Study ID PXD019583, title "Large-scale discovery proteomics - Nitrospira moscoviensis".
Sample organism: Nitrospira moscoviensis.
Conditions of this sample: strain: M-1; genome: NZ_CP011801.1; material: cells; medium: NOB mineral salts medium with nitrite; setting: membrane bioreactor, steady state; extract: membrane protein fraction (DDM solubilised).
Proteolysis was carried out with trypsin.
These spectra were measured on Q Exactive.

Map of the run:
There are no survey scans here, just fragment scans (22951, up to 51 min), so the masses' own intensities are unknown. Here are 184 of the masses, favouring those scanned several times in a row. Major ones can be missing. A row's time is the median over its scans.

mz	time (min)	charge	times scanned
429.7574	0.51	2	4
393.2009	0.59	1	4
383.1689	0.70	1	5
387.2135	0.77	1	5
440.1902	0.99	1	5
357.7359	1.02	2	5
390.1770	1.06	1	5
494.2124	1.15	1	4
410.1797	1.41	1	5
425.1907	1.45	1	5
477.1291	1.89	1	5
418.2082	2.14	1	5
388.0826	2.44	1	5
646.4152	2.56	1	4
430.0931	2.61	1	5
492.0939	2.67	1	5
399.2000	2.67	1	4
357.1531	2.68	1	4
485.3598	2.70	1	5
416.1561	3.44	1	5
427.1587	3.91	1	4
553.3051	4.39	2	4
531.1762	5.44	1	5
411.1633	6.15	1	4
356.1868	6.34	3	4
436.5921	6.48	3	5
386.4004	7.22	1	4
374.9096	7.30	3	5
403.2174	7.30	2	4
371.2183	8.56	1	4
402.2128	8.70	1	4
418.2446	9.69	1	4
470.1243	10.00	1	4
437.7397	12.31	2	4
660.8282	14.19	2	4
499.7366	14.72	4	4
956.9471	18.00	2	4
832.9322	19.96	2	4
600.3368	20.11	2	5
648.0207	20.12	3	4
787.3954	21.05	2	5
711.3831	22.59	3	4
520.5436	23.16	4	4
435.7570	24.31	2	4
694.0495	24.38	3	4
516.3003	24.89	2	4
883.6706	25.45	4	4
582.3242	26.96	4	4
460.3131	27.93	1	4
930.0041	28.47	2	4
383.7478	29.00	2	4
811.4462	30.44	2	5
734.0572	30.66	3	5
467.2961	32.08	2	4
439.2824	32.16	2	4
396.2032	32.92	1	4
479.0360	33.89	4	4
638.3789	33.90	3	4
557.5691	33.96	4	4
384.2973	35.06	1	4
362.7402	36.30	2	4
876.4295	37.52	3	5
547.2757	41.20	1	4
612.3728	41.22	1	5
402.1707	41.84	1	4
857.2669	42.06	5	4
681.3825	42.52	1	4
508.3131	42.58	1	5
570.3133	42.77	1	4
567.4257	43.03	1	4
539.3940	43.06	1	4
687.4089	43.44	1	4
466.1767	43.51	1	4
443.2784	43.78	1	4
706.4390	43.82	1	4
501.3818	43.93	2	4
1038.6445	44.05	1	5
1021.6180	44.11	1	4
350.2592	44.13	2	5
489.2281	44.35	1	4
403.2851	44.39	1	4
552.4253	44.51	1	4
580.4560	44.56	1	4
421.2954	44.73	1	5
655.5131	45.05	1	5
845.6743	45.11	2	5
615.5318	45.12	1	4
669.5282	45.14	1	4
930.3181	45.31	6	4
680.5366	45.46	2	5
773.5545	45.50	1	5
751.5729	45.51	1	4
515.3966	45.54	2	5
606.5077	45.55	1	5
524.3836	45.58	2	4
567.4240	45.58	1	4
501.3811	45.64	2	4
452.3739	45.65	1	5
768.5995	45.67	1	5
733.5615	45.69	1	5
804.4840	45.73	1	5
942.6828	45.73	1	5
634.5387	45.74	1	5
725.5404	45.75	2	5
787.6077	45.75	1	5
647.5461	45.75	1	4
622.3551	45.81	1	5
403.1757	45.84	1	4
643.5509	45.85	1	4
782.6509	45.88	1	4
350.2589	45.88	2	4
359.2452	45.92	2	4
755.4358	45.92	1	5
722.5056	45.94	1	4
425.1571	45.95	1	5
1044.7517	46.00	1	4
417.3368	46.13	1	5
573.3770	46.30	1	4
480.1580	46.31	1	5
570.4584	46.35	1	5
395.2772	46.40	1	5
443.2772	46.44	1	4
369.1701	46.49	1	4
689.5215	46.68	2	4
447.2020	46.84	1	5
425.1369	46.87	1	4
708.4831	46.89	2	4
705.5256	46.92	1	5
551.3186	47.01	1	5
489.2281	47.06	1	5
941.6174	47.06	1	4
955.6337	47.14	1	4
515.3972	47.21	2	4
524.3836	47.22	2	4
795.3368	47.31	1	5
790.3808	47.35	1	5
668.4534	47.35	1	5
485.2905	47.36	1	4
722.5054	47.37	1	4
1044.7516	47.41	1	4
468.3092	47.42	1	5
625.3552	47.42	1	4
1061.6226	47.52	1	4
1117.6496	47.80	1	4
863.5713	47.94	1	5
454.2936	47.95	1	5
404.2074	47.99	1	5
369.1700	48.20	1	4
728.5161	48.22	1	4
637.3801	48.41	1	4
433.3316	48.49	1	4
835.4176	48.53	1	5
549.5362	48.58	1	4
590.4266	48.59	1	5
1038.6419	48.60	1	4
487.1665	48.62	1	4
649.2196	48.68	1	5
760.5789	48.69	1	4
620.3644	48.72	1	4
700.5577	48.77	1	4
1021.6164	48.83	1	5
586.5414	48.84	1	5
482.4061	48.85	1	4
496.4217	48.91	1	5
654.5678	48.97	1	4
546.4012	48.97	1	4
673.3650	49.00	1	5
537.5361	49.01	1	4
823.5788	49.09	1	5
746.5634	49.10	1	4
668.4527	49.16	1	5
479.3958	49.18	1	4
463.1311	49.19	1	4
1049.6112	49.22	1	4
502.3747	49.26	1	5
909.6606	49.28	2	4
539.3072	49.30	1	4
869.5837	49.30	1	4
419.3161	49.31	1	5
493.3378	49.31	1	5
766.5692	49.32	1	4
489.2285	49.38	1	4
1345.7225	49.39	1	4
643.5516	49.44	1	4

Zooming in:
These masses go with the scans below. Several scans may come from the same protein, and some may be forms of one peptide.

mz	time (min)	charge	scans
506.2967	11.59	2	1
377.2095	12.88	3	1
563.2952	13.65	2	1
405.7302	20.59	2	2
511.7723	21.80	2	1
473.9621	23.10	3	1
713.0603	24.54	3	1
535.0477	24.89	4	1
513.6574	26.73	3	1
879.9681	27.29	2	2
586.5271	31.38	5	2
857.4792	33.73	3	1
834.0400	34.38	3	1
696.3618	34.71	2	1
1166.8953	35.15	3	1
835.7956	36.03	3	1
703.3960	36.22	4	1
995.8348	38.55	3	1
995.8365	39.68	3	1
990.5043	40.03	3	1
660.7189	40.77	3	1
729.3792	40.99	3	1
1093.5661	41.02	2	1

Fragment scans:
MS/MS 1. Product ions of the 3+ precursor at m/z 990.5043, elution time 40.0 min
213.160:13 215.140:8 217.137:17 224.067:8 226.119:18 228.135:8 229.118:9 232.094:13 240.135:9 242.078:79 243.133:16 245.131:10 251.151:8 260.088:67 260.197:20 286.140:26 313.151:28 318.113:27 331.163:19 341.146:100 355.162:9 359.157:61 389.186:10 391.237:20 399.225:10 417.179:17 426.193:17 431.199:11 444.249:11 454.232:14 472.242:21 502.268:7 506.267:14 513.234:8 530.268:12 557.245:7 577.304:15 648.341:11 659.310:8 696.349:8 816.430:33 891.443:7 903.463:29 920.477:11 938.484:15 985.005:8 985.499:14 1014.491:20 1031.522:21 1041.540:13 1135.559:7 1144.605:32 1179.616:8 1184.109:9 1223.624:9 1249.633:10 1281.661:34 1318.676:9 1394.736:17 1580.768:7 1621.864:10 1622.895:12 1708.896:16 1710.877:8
Plausible peptides:
  DGSVIMGEVIEMSGGLLHIQSPAAADMIK | firm, 99%
From: DUF481 domain-containing protein (NITMOv2_0200, A0A0K2G6T4)
Labelled peaks: {"213.160": "internal VI", "215.140": "internal IE-CO", "217.137": "internal IM-CO", "228.135": "internal GGL", "229.118": "internal EV", "232.094": "a3", "240.135": "internal PAA", "242.078": "b3-H2O", "243.133": "internal IE", "245.131": "internal IM", "251.151": "internal LH", "260.088": "b3", "260.197": "y2", "286.140": "internal GEV", "313.151": "internal QSP", "318.113": "internal MGE", "331.163": "a4", "341.146": "b4-H2O", "359.157": "b4", "391.237": "y3", "399.225": "internal GEVI", "417.179": "internal MGEV", "431.199": "internal IMGE", "444.249": "a5", "454.232": "b5-H2O", "472.242": "b5", "506.267": "y4", "577.304": "y5", "648.341": "y6", "816.430": "y8", "903.463": "y9", "920.477": "y18(2+)", "985.005": "y19(2+)", "985.499": "y19(2+) M+1", "1014.491": "y10-NH3", "1031.522": "y10", "1041.540": "y20(2+)", "1144.605": "y11", "1184.109": "y23(2+)", "1223.624": "b25-H2O(2+)", "1249.633": "y24(2+)", "1281.661": "y12", "1394.736": "y13", "1621.864": "y16", "1708.896": "y17"}

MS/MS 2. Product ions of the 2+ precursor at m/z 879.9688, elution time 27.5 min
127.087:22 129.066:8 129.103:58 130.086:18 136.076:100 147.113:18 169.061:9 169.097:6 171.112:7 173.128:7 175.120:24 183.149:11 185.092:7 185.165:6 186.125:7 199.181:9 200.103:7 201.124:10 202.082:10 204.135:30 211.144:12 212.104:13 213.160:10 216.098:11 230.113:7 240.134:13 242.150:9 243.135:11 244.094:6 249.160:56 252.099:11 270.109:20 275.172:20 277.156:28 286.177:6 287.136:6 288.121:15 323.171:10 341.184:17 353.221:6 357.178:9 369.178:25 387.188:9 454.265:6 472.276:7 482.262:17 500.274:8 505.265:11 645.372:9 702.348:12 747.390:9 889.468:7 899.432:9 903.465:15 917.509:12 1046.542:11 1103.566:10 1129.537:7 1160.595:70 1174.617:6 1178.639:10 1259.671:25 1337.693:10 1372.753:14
Plausible peptides:
  EGTVLVGTVEEGAAGTLR | good, 90%
From: DUF481 domain-containing protein (NITMOv2_0200, A0A0K2G6T4)
Labelled peaks: {"169.061": "b2-H2O", "175.120": "y1", "200.103": "internal GAA", "212.104": "internal AGT-H2O", "230.113": "internal AGT", "270.109": "b3-H2O", "288.121": "b3", "369.178": "b4-H2O", "387.188": "b4", "472.276": "a5", "482.262": "b5-H2O", "500.274": "b5", "645.372": "y7", "903.465": "y9", "1103.566": "y11", "1160.595": "y12", "1259.671": "y13", "1372.753": "y14"}

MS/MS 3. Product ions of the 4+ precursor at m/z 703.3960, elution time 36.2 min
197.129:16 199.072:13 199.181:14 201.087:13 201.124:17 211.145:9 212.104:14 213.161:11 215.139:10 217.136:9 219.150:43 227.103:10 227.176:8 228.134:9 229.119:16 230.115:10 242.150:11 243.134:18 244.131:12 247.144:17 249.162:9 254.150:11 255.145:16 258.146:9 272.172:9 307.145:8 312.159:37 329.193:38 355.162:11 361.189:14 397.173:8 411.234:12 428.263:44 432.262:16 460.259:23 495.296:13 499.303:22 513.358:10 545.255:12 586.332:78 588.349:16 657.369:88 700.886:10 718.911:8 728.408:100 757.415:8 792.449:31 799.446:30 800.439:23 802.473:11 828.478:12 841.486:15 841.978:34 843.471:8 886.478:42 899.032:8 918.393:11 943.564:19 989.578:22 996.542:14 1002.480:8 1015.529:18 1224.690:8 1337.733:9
Plausible peptides:
  VFGGVKPGVTKEEALAVLESAAASAVGPR | firm, 99%
From: Multidrug efflux system protein (NITMOv2_0022, A0A0K2G680)
Labelled peaks: {"201.087": "internal EA", "201.124": "internal VT", "212.104": "internal SAA-H2O", "213.161": "internal VL", "215.139": "internal LE-CO", "219.150": "a2", "228.134": "internal AVG", "230.115": "internal SAA", "243.134": "internal LE", "247.144": "b2", "254.150": "internal PGV", "255.145": "y2-NH3", "258.146": "internal KE", "272.172": "y2", "329.193": "y3", "361.189": "b4", "411.234": "y4-NH3", "428.263": "y4", "432.262": "a5", "460.259": "b5", "499.303": "y5", "586.332": "y6", "588.349": "b6", "657.369": "y7", "728.408": "y8", "792.449": "b16(2+)", "799.446": "y9", "841.486": "b9", "841.978": "b17(2+)", "886.478": "y10", "1015.529": "y11"}

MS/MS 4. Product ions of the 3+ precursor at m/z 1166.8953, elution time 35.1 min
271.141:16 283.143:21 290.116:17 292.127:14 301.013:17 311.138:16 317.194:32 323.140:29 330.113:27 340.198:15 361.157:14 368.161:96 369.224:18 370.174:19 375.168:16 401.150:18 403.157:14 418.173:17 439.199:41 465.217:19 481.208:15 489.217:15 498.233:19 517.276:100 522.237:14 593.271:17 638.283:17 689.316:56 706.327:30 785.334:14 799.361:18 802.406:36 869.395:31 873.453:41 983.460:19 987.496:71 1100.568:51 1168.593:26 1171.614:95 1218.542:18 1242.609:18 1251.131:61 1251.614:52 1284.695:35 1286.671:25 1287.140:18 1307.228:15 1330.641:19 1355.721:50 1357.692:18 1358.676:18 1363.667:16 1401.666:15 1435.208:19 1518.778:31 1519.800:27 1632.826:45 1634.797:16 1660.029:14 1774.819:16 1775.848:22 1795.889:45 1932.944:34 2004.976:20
Plausible peptides:
  GYFAQAM[Oxidation]AAAPQSGQAHYNYALALNALGDAEAAR | firm, 99%
From: Uncharacterized protein (NITMOv2_1456, A0A0K2GAA6)
Labelled peaks: {"271.141": "internal AQA", "283.143": "internal YF-CO", "290.116": "internal AM[Oxidation]A", "311.138": "internal YF", "317.194": "y3", "361.157": "internal AM[Oxidation]AA", "368.161": "b3", "370.174": "internal PQSG", "418.173": "internal AQAM[Oxidation]", "439.199": "b4", "498.233": "internal PQSGQ", "517.276": "y5", "638.283": "b6", "689.316": "y7", "785.334": "b7", "802.406": "y8", "873.453": "y9", "987.496": "y10", "1100.568": "y11", "1171.614": "y12", "1242.609": "y24-NH3(2+)", "1251.131": "y24(2+)", "1284.695": "y13", "1355.721": "y14", "1357.692": "y27(2+)", "1518.778": "y15", "1632.826": "y16", "1795.889": "y17", "1932.944": "y18"}

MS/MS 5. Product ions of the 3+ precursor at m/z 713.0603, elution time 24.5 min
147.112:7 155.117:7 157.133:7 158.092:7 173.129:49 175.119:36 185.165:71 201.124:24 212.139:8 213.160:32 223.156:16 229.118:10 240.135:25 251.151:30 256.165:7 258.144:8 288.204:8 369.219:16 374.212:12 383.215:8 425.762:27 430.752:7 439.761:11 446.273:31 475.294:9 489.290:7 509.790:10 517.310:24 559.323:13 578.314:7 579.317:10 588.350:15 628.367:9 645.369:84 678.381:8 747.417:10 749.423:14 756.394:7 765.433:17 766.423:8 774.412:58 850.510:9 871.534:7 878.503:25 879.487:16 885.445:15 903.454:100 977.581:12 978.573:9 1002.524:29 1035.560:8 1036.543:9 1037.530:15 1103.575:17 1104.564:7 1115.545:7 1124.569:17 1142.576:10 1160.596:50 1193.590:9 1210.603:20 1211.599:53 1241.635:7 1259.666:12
Against scan 2, the neutral mass is about 378.24 Da heavier. Shared peaks include scan 2's y1, y7, y9, y11, y12 and y13. Moved by the same mass: that scan's b4 to 765.433 (b7 here), b5 to 878.503 (b8 here).
Plausible peptides:
  HLKEGTVLVGTVEEGAAGTLR | firm, 99%
From: DUF481 domain-containing protein (NITMOv2_0200, A0A0K2G6T4)
Labelled peaks: {"158.092": "y1-NH3", "173.129": "internal TV-CO", "175.119": "y1", "185.165": "internal VL-CO", "201.124": "internal TV", "213.160": "internal VL", "223.156": "a2", "229.118": "internal VE", "240.135": "internal KE-H2O", "251.151": "b2", "258.144": "internal KE", "288.204": "y2", "374.212": "b7-H2O(2+)", "383.215": "b7(2+)", "430.752": "b8-H2O(2+)", "439.761": "b8(2+)", "446.273": "y4", "489.290": "b9(2+)", "517.310": "y5", "559.323": "b11-H2O(2+)", "588.350": "y6", "645.369": "y7", "747.417": "b7-H2O", "756.394": "y8-H2O", "765.433": "b7", "774.412": "y8", "878.503": "b8", "885.445": "y9-H2O", "903.454": "y9", "977.581": "b9", "1002.524": "y10", "1103.575": "y11", "1142.576": "y12-H2O", "1160.596": "y12", "1259.666": "y13"}

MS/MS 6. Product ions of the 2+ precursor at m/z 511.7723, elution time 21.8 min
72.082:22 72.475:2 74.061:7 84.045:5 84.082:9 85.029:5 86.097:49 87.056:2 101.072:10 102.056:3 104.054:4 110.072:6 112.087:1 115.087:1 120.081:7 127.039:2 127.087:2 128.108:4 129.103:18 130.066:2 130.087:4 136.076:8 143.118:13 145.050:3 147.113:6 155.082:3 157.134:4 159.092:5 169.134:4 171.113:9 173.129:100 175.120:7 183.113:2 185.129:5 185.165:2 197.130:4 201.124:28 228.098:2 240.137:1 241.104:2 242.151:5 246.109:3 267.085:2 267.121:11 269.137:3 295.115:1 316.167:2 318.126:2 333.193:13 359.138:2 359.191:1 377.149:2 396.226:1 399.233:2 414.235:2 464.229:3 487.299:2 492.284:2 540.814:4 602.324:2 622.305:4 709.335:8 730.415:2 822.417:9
Plausible peptides:
  TVLSGTMWK | firm, 99%
From: Uncharacterized protein (NITMOv2_2883, A0A0K2GEK4)
Labelled peaks: {"72.082": "V immonium", "74.061": "a1", "84.082": "K-NH3 immonium", "86.097": "L/I immonium", "104.054": "M immonium", "129.103": "y1-H2O", "130.087": "y1-NH3", "147.113": "y1", "159.092": "W immonium", "173.129": "a2", "183.113": "b2-H2O", "201.124": "b2", "228.098": "internal SGT-H2O", "246.109": "internal SGT", "316.167": "y2-NH3", "318.126": "internal MW", "333.193": "y2", "359.191": "internal LSGT", "377.149": "internal SGTM", "464.229": "y3", "622.305": "y5", "709.335": "y6", "822.417": "y7"}

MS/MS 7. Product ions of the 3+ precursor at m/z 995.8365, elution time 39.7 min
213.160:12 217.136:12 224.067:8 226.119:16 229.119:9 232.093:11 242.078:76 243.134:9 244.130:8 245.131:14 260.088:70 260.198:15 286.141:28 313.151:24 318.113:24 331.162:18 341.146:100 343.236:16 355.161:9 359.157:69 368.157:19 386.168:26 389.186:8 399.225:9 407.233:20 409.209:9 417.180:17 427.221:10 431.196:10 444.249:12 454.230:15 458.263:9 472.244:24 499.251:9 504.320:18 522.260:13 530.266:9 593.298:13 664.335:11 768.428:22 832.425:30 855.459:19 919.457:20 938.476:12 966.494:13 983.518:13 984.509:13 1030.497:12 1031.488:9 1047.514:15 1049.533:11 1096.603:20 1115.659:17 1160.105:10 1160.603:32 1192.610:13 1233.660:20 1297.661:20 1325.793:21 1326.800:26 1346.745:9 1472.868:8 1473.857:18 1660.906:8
Compared with scan 1, this peptide measures about 16.00 Da heavier. Recurring here: scan 1's b3, b4, b5 and y2. Moved by the same mass: scan 1's y3 to 407.233, y4 to 522.260, y5 to 593.298, y6 to 664.335, y8 to 832.425.
Plausible peptides:
  DGSVIMGEVIEMSGGLLHIQSPAAADM[Oxidation]IK | firm, 99%
From: DUF481 domain-containing protein (NITMOv2_0200, A0A0K2G6T4)
Labelled peaks: {"213.160": "internal VI", "217.136": "internal IM-CO", "226.119": "internal GSV-H2O", "229.119": "internal EV", "232.093": "a3", "242.078": "b3-H2O", "243.134": "internal IE", "244.130": "internal GSV", "245.131": "internal IM", "260.088": "b3", "260.198": "y2", "286.141": "internal GEV", "313.151": "internal QSP", "318.113": "internal MGE", "331.162": "a4", "341.146": "b4-H2O", "343.236": "y3-CH4SO", "359.157": "b4", "399.225": "internal GEVI", "407.233": "y3", "417.180": "internal MGEV", "431.196": "internal IMGE", "444.249": "a5", "454.230": "b5-H2O", "458.263": "y4-CH4SO", "472.244": "b5", "522.260": "y4", "593.298": "y5", "664.335": "y6", "768.428": "y8-CH4SO", "832.425": "y8", "855.459": "y9-CH4SO", "919.457": "y9", "938.476": "y27(3+)", "983.518": "y10-CH4SO", "1030.497": "y10-NH3", "1047.514": "y10", "1049.533": "y20(2+)", "1096.603": "y11-CH4SO", "1160.603": "y11", "1233.660": "y12-CH4SO", "1297.661": "y12", "1346.745": "y13-CH4SO", "1660.906": "y17-CH4SO"}

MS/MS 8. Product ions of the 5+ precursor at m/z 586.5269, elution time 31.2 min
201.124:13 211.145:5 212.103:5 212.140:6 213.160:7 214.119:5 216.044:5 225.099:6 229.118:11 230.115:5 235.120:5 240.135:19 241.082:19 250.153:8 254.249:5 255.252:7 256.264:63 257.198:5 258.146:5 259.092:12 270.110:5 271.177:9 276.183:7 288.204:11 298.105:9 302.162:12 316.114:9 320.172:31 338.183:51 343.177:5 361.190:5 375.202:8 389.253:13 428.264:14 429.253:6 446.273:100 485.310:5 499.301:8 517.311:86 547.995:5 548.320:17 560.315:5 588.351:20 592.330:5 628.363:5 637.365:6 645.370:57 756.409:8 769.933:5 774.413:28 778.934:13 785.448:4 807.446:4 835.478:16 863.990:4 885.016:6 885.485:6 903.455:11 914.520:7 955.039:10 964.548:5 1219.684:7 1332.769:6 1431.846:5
Compared with scan 5, this peptide measures about 791.44 Da heavier. Shared peaks include scan 5's y2, y4, y5, y6, y8 and y9. Moved by the same mass, divided by the ion's charge: scan 5's b7(2+) to 778.934 (b14(2+) here), b8(2+) to 835.478 (b15(2+) here), b9(2+) to 885.016 (b16(2+) here).
Plausible peptides:
  ISHPLPFHLKEGTVLVGTVEEGAAGTLR | firm, 99%
From: DUF481 domain-containing protein (NITMOv2_0200, A0A0K2G6T4)
Labelled peaks: {"201.124": "b2", "211.145": "internal PL", "212.103": "internal AGT-H2O", "213.160": "internal VL", "225.099": "internal SH", "229.118": "internal VE", "230.115": "internal AGT", "235.120": "internal HP", "240.135": "internal KE-H2O", "241.082": "internal EE-H2O", "250.153": "y5-H2O(2+)", "258.146": "internal KE", "259.092": "internal EE", "271.177": "y2-NH3", "288.204": "y2", "298.105": "internal EEG-H2O", "316.114": "internal EEG", "320.172": "b3-H2O", "338.183": "b3", "389.253": "y3", "428.264": "y4-H2O", "446.273": "y4", "499.301": "y5-H2O", "517.311": "y5", "548.320": "b5", "588.351": "y6", "592.330": "internal PLPFH", "645.370": "b6", "756.409": "y8-H2O", "769.933": "b14-H2O(2+)", "774.413": "y8", "778.934": "b14(2+)", "835.478": "b15(2+)", "885.016": "b16(2+)", "903.455": "y9", "955.039": "b18-H2O(2+)"}

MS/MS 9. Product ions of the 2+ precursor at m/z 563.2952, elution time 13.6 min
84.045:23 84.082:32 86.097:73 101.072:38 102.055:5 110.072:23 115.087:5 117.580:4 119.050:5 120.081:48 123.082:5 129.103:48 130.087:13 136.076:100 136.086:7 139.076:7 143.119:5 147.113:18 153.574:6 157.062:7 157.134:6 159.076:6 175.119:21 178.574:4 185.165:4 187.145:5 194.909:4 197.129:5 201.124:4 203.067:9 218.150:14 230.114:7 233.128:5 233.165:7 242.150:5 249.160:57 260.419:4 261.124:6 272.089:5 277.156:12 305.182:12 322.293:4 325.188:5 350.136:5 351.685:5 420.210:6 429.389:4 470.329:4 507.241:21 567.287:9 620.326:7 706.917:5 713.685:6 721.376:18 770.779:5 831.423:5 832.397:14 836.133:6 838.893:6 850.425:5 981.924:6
Plausible peptides:
  YLQTISDSAK | firm, 99%
From: histidine kinase (NITMOv2_0155, A0A0K2G6N8)
Labelled peaks: {"84.045": "Q-NH3 immonium", "84.082": "K-NH3 immonium", "86.097": "L/I immonium", "101.072": "Q immonium", "129.103": "y1-H2O", "130.087": "y1-NH3", "136.076": "Y immonium", "147.113": "y1", "159.076": "internal SA", "201.124": "y2-NH3", "203.067": "internal SD", "218.150": "y2", "230.114": "internal QT", "242.150": "internal LQ", "249.160": "a2", "277.156": "b2", "305.182": "y3", "420.210": "y4", "507.241": "y5", "620.326": "y6", "721.376": "y7", "831.423": "y8-H2O"}

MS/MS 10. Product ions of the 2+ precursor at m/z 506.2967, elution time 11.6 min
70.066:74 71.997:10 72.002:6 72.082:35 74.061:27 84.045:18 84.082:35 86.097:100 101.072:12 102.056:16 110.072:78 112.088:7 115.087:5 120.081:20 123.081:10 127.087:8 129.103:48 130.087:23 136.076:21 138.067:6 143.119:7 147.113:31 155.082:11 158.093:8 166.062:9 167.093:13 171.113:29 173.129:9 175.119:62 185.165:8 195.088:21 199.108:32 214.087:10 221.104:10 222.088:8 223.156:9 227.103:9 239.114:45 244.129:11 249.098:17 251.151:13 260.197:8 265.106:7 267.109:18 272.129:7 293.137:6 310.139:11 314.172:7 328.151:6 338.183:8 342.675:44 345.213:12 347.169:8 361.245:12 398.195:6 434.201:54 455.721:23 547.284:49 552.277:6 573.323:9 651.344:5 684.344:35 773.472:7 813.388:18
Plausible peptides:
  THVDVVTLK | good, 85%
From: DUF481 domain-containing protein (NITMOv2_0200, A0A0K2G6T4)
Labelled peaks: {"72.082": "V immonium", "74.061": "a1", "84.082": "K-NH3 immonium", "86.097": "L/I immonium", "110.072": "H immonium", "129.103": "y1-H2O", "130.087": "y1-NH3", "147.113": "y1", "221.104": "b2-H2O", "239.114": "b2", "260.197": "y2", "314.172": "internal VDV", "338.183": "b3", "361.245": "y3", "552.277": "b5", "651.344": "b6", "773.472": "y7"}

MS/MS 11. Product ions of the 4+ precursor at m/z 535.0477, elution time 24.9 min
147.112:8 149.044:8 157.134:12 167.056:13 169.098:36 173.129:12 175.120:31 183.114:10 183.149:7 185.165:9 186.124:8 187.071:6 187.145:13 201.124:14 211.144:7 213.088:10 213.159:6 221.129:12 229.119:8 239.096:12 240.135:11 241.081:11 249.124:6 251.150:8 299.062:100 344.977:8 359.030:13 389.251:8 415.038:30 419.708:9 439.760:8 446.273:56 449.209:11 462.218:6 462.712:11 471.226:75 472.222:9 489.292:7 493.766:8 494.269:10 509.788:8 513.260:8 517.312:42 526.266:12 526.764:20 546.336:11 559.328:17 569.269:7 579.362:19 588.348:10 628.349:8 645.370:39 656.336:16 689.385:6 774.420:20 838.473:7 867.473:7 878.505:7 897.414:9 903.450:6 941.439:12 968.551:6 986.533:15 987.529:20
Same neutral mass as scan 5, at another charge and at about the same time. Shared peaks include scan 5's b9(2+), y1, y4, y5, y6, y7, y8 and y9.
Plausible peptides:
  HLKEGTVLVGTVEEGAAGTLR | firm, 99%
From: DUF481 domain-containing protein (NITMOv2_0200, A0A0K2G6T4)
Labelled peaks: {"175.120": "y1", "186.124": "y3-H2O(2+)", "251.150": "b2", "389.251": "y3", "439.760": "b8(2+)", "446.273": "y4", "489.292": "b9(2+)", "517.312": "y5", "559.328": "b11-H2O(2+)", "588.348": "y6", "628.349": "y7-NH3", "645.370": "y7", "774.420": "y8", "878.505": "b8", "903.450": "y9"}

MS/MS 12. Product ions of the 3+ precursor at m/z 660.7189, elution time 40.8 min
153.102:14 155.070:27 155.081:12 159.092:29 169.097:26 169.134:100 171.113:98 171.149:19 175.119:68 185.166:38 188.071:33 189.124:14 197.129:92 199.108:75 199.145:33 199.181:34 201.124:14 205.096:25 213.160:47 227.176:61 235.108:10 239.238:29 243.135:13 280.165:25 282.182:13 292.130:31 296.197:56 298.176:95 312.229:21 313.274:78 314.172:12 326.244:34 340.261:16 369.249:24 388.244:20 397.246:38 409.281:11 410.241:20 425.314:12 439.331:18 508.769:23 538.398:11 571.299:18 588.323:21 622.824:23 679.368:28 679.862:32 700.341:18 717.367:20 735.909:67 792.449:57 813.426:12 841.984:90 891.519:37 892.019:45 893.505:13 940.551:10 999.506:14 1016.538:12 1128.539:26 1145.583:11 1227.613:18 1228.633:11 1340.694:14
Plausible peptides:
  TPVVILLVEWLEAEGRR | firm, 99%
From: Tetraacyldisaccharide 4'-kinase (lpxK, A0A0K2GG44)
Labelled peaks: {"159.092": "W immonium", "169.134": "internal PV-CO", "171.113": "a2", "171.149": "internal VV-CO", "175.119": "y1", "185.166": "internal VI-CO", "197.129": "internal PV", "199.108": "b2", "199.145": "internal VV", "199.181": "internal IL-CO", "213.160": "internal VI", "227.176": "internal IL", "243.135": "internal LE", "280.165": "b3-H2O", "296.197": "internal PVV", "298.176": "b3", "312.229": "internal VVI", "314.172": "internal LEA", "326.244": "internal VIL", "340.261": "internal ILL", "369.249": "a4", "388.244": "y3", "397.246": "b4", "409.281": "internal PVVI", "425.314": "internal VVIL", "439.331": "internal VILL", "508.769": "y8(2+)", "571.299": "y5-NH3", "588.323": "y5", "622.824": "y10(2+)", "679.368": "y11(2+)", "700.341": "y6-NH3", "717.367": "y6", "735.909": "y12(2+)", "792.449": "y13(2+)", "813.426": "y7-NH3", "841.984": "y14(2+)", "891.519": "y15(2+)", "892.019": "y15(2+) M+1", "999.506": "y8-NH3", "1016.538": "y8", "1128.539": "y9-NH3", "1145.583": "y9", "1227.613": "y10-NH3", "1340.694": "y11-NH3"}

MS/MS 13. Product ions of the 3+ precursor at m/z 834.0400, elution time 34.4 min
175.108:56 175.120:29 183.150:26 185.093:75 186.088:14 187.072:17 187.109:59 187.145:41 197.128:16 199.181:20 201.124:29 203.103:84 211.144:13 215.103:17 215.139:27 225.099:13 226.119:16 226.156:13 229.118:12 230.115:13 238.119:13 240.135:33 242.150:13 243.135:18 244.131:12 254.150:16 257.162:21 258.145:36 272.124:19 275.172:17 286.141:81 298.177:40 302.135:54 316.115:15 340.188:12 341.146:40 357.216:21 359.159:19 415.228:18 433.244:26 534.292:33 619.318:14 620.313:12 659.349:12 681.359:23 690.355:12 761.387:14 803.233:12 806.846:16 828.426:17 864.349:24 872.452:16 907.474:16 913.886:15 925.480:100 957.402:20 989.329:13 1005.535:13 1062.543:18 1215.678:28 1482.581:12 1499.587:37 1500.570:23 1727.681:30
Plausible peptides: no confident match

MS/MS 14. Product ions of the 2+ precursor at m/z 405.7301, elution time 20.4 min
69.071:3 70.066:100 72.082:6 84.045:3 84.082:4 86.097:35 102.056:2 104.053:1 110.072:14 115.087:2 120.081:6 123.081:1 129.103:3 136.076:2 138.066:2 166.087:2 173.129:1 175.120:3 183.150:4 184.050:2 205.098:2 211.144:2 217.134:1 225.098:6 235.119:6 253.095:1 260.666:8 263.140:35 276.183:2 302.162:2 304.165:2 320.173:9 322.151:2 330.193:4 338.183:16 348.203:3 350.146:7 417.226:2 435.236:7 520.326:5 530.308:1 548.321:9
Plausible peptides:
  ISHPLPF | good, 85%
From: DUF481 domain-containing protein (NITMOv2_0200, A0A0K2G6T4)
Labelled peaks: {"70.066": "P immonium", "86.097": "L/I immonium", "110.072": "H immonium", "120.081": "F immonium", "166.087": "y1", "173.129": "a2", "183.150": "internal PL-CO", "211.144": "internal PL", "225.098": "internal SH", "235.119": "internal HP", "263.140": "y2", "320.173": "b3-H2O", "322.151": "internal SHP", "338.183": "b3", "348.203": "internal HPL", "417.226": "b4-H2O", "435.236": "b4", "520.326": "a5", "530.308": "b5-H2O", "548.321": "b5"}

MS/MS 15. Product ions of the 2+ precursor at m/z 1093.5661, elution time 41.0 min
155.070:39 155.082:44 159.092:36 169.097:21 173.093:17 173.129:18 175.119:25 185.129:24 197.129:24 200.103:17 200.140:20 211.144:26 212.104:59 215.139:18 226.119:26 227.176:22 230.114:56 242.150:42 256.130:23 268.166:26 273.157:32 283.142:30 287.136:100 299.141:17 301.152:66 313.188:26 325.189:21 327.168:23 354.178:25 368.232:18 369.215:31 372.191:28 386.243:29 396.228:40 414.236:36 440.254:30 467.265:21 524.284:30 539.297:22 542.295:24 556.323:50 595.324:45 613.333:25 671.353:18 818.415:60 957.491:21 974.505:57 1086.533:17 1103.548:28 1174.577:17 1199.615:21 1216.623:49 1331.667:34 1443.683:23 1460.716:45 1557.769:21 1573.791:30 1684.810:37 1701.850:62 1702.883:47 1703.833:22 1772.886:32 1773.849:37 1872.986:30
Plausible peptides:
  ATGALAGAIEDLEGVFDRLPGN | firm, 99%
From: Putative membrane protein (NITMOv2_3347, A0A0K2GFV9)
Labelled peaks: {"155.082": "b2-H2O", "173.093": "b2", "185.129": "internal AL", "200.103": "internal AGA", "211.144": "internal LP", "212.104": "b3-H2O", "230.114": "b3", "242.150": "internal GAL", "268.166": "internal LPG", "273.157": "a4", "283.142": "b4-H2O", "287.136": "y3", "301.152": "b4", "313.188": "internal GALA", "386.243": "a5", "396.228": "b5-H2O", "414.236": "b5", "467.265": "b6-H2O", "524.284": "b7-H2O", "539.297": "y5-NH3", "542.295": "b7", "556.323": "y5", "595.324": "b8-H2O", "613.333": "b8", "671.353": "y6", "818.415": "y7", "957.491": "y9-NH3", "974.505": "y9", "1086.533": "y10-NH3", "1103.548": "y10", "1199.615": "y11-NH3", "1331.667": "y12", "1443.683": "y13-NH3", "1460.716": "y13", "1573.791": "y14", "1684.810": "y16-NH3", "1701.850": "y16", "1772.886": "y17"}

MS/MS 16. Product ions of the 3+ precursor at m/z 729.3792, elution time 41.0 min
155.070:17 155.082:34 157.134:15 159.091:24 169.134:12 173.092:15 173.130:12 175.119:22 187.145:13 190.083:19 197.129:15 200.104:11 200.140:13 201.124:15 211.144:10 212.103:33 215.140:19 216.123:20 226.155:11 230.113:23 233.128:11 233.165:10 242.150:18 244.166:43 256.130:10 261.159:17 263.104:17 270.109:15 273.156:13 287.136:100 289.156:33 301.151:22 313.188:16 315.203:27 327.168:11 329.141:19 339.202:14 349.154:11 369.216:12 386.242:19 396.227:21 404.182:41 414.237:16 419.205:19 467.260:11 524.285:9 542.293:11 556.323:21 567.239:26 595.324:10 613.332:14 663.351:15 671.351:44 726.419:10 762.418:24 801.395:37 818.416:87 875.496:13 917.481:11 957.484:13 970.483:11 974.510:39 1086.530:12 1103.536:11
Same neutral mass as scan 15, at another charge and at about the same time. Shared peaks include that scan's b7, b8, y3, y5, y6, y7, y9 and y10.
Plausible peptides:
  ATGALAGAIEDLEGVFDRLPGN | firm, 99%
From: Putative membrane protein (NITMOv2_3347, A0A0K2GFV9)
Labelled peaks: {"155.082": "b2-H2O", "173.092": "b2", "190.083": "y2", "200.104": "internal AGA", "211.144": "internal LP", "212.103": "b3-H2O", "230.113": "b3", "242.150": "internal GAL", "263.104": "internal FD", "270.109": "y3-NH3", "273.156": "a4", "287.136": "y3", "301.151": "b4", "313.188": "internal GALA", "327.168": "y6-H2O(2+)", "386.242": "a5", "396.227": "b5-H2O", "414.237": "b5", "419.205": "internal FDR", "467.260": "b6-H2O", "524.285": "b7-H2O", "542.293": "b7", "556.323": "y5", "595.324": "b8-H2O", "613.332": "b8", "671.351": "y6", "726.419": "b9", "801.395": "y7-NH3", "818.416": "y7", "917.481": "y8", "957.484": "y9-NH3", "970.483": "b11", "974.510": "y9", "1086.530": "y10-NH3", "1103.536": "y10"}

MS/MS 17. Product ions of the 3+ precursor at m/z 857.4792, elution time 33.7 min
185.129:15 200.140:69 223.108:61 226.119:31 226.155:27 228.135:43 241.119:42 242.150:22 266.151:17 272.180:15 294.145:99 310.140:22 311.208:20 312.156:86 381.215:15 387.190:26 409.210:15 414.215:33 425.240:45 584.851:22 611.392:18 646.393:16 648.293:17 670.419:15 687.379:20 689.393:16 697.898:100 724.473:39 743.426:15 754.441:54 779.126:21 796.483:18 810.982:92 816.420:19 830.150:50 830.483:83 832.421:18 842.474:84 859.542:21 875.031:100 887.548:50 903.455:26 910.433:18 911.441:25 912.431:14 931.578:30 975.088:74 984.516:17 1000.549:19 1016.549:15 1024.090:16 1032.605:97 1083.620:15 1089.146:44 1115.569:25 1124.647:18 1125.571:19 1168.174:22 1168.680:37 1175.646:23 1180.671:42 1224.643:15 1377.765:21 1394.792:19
Plausible peptides: no peptide assigned

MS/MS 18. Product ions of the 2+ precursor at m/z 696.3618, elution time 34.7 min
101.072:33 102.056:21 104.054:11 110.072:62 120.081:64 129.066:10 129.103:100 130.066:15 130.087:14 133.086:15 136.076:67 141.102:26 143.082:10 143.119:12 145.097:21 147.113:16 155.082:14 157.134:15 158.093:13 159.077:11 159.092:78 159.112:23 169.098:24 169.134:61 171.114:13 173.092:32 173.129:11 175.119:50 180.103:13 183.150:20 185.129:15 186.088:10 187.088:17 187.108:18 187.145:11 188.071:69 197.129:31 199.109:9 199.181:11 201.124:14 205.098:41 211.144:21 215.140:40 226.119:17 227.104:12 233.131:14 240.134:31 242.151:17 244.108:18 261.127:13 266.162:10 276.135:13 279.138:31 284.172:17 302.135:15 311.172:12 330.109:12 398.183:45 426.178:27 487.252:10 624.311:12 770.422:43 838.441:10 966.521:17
Plausible peptides:
  [Gln->pyro-Glu]-QAGWPVPLFEHK | good, 90%
From: Bifunctional protein PutA (putA, A0A0K2GCA8)
Labelled peaks: {"101.072": "Q immonium", "102.056": "E immonium", "110.072": "H immonium", "120.081": "F immonium", "129.103": "y1-H2O", "130.087": "y1-NH3", "147.113": "y1", "155.082": "a2", "159.092": "W immonium", "266.162": "y2-H2O", "284.172": "y2", "398.183": "a4", "426.178": "b4", "487.252": "internal PLFE", "624.311": "internal PLFEH", "770.422": "y6"}

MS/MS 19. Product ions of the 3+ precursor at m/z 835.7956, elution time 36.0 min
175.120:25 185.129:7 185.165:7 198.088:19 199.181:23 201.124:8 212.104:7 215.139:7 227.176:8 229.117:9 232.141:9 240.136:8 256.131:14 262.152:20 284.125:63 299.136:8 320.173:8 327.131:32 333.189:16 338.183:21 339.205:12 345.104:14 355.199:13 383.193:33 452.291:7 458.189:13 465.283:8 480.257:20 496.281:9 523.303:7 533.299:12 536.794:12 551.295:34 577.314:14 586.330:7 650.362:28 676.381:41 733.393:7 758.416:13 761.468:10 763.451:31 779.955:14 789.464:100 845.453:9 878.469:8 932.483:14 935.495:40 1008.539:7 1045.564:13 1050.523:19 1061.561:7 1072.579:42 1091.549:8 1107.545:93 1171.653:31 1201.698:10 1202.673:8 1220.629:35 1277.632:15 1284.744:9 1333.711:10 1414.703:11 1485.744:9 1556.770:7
Plausible peptides: none found

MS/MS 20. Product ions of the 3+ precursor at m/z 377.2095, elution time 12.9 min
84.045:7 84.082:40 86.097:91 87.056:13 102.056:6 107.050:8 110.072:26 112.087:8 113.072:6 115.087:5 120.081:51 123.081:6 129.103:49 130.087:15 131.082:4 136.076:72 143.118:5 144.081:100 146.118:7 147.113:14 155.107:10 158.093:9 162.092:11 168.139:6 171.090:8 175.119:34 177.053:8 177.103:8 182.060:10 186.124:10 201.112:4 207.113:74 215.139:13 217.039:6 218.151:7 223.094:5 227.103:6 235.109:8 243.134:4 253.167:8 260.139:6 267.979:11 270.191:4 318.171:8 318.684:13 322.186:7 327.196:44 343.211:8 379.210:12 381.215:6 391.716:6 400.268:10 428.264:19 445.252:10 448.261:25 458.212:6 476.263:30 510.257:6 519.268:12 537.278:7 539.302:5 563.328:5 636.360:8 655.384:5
Plausible peptides:
  SFLEPGRPAR | firm, 99%
From: Tetraacyldisaccharide 4'-kinase (lpxK, A0A0K2GG44)
Labelled peaks: {"84.045": "E-H2O immonium", "86.097": "L/I immonium", "102.056": "E immonium", "112.087": "R-NH3 immonium", "120.081": "F immonium", "158.093": "y1-NH3", "175.119": "y1", "207.113": "a2", "235.109": "b2", "318.684": "y6-NH3(2+)", "327.196": "y6(2+)", "343.211": "y3", "391.716": "y7(2+)", "448.261": "y8(2+)", "539.302": "y5-NH3", "636.360": "y6-NH3"}

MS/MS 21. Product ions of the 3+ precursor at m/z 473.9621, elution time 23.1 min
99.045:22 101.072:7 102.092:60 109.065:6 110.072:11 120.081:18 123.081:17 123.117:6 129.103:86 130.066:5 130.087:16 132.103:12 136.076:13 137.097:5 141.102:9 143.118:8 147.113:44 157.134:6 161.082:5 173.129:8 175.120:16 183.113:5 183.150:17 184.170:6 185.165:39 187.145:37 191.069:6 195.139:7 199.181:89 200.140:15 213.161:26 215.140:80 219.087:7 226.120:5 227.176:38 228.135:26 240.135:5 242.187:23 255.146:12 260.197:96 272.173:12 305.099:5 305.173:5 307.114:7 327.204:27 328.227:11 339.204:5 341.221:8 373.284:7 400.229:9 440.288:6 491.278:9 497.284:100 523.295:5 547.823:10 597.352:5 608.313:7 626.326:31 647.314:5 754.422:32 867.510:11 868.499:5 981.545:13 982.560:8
Plausible peptides:
  LLVLNLKEPGAPR | firm, 99%
From: NAD-dependent aldehyde dehydrogenase (NITMOv2_4299, A0A0K2GIB6)
Labelled peaks: {"175.120": "y1", "199.181": "a2", "226.120": "internal PGA", "227.176": "b2", "255.146": "y2-NH3", "272.173": "y2", "327.204": "internal VLN", "341.221": "internal LNL", "400.229": "y4", "440.288": "internal LVLN", "491.278": "y9(2+)", "497.284": "y5", "547.823": "y10(2+)", "597.352": "y11(2+)", "608.313": "y6-H2O", "626.326": "y6", "754.422": "y7", "867.510": "y8", "981.545": "y9"}

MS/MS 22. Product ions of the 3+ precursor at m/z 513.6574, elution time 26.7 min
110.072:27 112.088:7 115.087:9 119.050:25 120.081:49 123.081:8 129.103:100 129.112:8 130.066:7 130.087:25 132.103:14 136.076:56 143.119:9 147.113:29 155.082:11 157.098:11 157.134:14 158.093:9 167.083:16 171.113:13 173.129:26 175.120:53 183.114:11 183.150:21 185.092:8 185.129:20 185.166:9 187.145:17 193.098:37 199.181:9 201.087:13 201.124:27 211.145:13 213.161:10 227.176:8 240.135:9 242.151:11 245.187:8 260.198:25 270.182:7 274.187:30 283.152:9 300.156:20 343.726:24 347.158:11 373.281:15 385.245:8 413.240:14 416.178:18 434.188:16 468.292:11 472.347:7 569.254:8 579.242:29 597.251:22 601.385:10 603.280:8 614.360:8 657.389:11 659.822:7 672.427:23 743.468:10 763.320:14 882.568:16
Plausible peptides:
  LSKLQSPLAEVILK | firm, 99%
From: Uncharacterized protein (NITMOv2_3174, A0A0K2GF39)
Labelled peaks: {"129.103": "y1-H2O", "130.087": "y1-NH3", "147.113": "y1", "173.129": "a2", "183.114": "b2-H2O", "187.145": "y3(2+)", "201.124": "b2", "260.198": "y2", "300.156": "internal AEV", "373.281": "y3", "413.240": "internal LAEV", "472.347": "y4", "601.385": "y5", "657.389": "b6", "672.427": "y6", "882.568": "y8"}

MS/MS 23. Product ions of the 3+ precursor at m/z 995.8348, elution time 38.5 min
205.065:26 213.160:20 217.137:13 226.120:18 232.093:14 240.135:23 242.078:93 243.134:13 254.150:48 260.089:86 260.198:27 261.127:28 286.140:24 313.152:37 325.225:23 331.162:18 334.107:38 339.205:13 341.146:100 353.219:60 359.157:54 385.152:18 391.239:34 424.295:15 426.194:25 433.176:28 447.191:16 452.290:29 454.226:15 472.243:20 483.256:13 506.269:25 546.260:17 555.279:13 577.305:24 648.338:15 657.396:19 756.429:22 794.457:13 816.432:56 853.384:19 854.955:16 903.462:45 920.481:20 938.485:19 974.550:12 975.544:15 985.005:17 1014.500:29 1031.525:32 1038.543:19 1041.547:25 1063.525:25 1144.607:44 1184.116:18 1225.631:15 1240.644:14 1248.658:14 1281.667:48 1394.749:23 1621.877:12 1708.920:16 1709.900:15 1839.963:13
Same precursor as scan 7. A modification may sit on another residue here, which would move the fragments between the two sites. Shared peaks include that scan's b3, b4, b5, y2 and y27(3+).
Plausible peptides:
  DGSVIM[Oxidation]GEVIEMSGGLLHIQSPAAADMIK | firm, 99%
From: DUF481 domain-containing protein (NITMOv2_0200, A0A0K2G6T4)
Labelled peaks: {"205.065": "internal M[Oxidation]G", "213.160": "internal VI", "232.093": "a3", "240.135": "internal PAA", "242.078": "b3-H2O", "243.134": "internal IE", "260.089": "b3", "260.198": "y2", "261.127": "internal IM[Oxidation]", "286.140": "internal GEV", "313.152": "internal QSP", "331.162": "a4", "334.107": "internal M[Oxidation]GE", "341.146": "b4-H2O", "359.157": "b4", "391.239": "y3", "433.176": "internal M[Oxidation]GEV", "447.191": "internal IM[Oxidation]GE", "454.226": "b5-H2O", "472.243": "b5", "506.269": "y4", "555.279": "b6-CH4SO", "577.305": "y5", "648.338": "y6", "816.432": "y8", "854.955": "y17(2+)", "903.462": "y9", "920.481": "y18(2+)", "938.485": "y27(3+)", "985.005": "y19(2+)", "1014.500": "y10-NH3", "1031.525": "y10", "1041.547": "y20(2+)", "1144.607": "y11", "1184.116": "y23(2+)", "1281.667": "y12", "1394.749": "y13", "1621.877": "y16", "1708.920": "y17", "1839.963": "y18"}

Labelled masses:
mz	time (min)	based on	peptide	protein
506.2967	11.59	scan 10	THVDVVTLK	DUF481 domain-containing protein (A0A0K2G6T4)
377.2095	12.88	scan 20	SFLEPGRPAR	lpxK
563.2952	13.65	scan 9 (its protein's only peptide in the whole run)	YLQTISDSAK	histidine kinase (A0A0K2G6N8) (rests on one peptide)
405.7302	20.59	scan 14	ISHPLPF	DUF481 domain-containing protein (A0A0K2G6T4)
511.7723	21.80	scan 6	TVLSGTMWK	Uncharacterized protein (A0A0K2GEK4)
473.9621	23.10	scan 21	LLVLNLKEPGAPR	NAD-dependent aldehyde dehydrogenase (A0A0K2GIB6)
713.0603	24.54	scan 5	HLKEGTVLVGTVEEGAAGTLR	DUF481 domain-containing protein (A0A0K2G6T4)
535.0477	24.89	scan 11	HLKEGTVLVGTVEEGAAGTLR	DUF481 domain-containing protein (A0A0K2G6T4)
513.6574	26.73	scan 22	LSKLQSPLAEVILK	Uncharacterized protein (A0A0K2GF39)
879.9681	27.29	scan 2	EGTVLVGTVEEGAAGTLR	DUF481 domain-containing protein (A0A0K2G6T4)
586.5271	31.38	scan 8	ISHPLPFHLKEGTVLVGTVEEGAAGTLR	DUF481 domain-containing protein (A0A0K2G6T4)
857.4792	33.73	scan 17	not assigned	-
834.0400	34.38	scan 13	not assigned	-
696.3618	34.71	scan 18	[Gln->pyro-Glu]-QAGWPVPLFEHK	putA
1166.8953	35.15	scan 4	GYFAQAM[Oxidation]AAAPQSGQAHYNYALALNALGDAEAAR	Uncharacterized protein (A0A0K2GAA6)
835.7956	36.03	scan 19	not assigned	-
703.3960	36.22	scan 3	VFGGVKPGVTKEEALAVLESAAASAVGPR	Multidrug efflux system protein (A0A0K2G680)
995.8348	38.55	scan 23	DGSVIM[Oxidation]GEVIEMSGGLLHIQSPAAADMIK	DUF481 domain-containing protein (A0A0K2G6T4)
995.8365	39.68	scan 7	DGSVIMGEVIEMSGGLLHIQSPAAADM[Oxidation]IK	DUF481 domain-containing protein (A0A0K2G6T4)
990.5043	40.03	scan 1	DGSVIMGEVIEMSGGLLHIQSPAAADMIK	DUF481 domain-containing protein (A0A0K2G6T4)
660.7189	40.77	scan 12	TPVVILLVEWLEAEGRR	lpxK
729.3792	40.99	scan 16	ATGALAGAIEDLEGVFDRLPGN	Putative membrane protein (A0A0K2GFV9)
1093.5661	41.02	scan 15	ATGALAGAIEDLEGVFDRLPGN	Putative membrane protein (A0A0K2GFV9)

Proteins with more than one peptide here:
- Scans 1, 2, 5, 7, 8, 10, 11, 14 and 23: 6 peptides of DUF481 domain-containing protein (NITMOv2_0200, A0A0K2G6T4). These scans cover residues 25-62 and 73-100 of its 356 residues.
- Scans 12 and 20: 2 peptides of Tetraacyldisaccharide 4'-kinase (lpxK, A0A0K2GG44). These scans cover residues 2-11 and 60-76 of its 354 residues.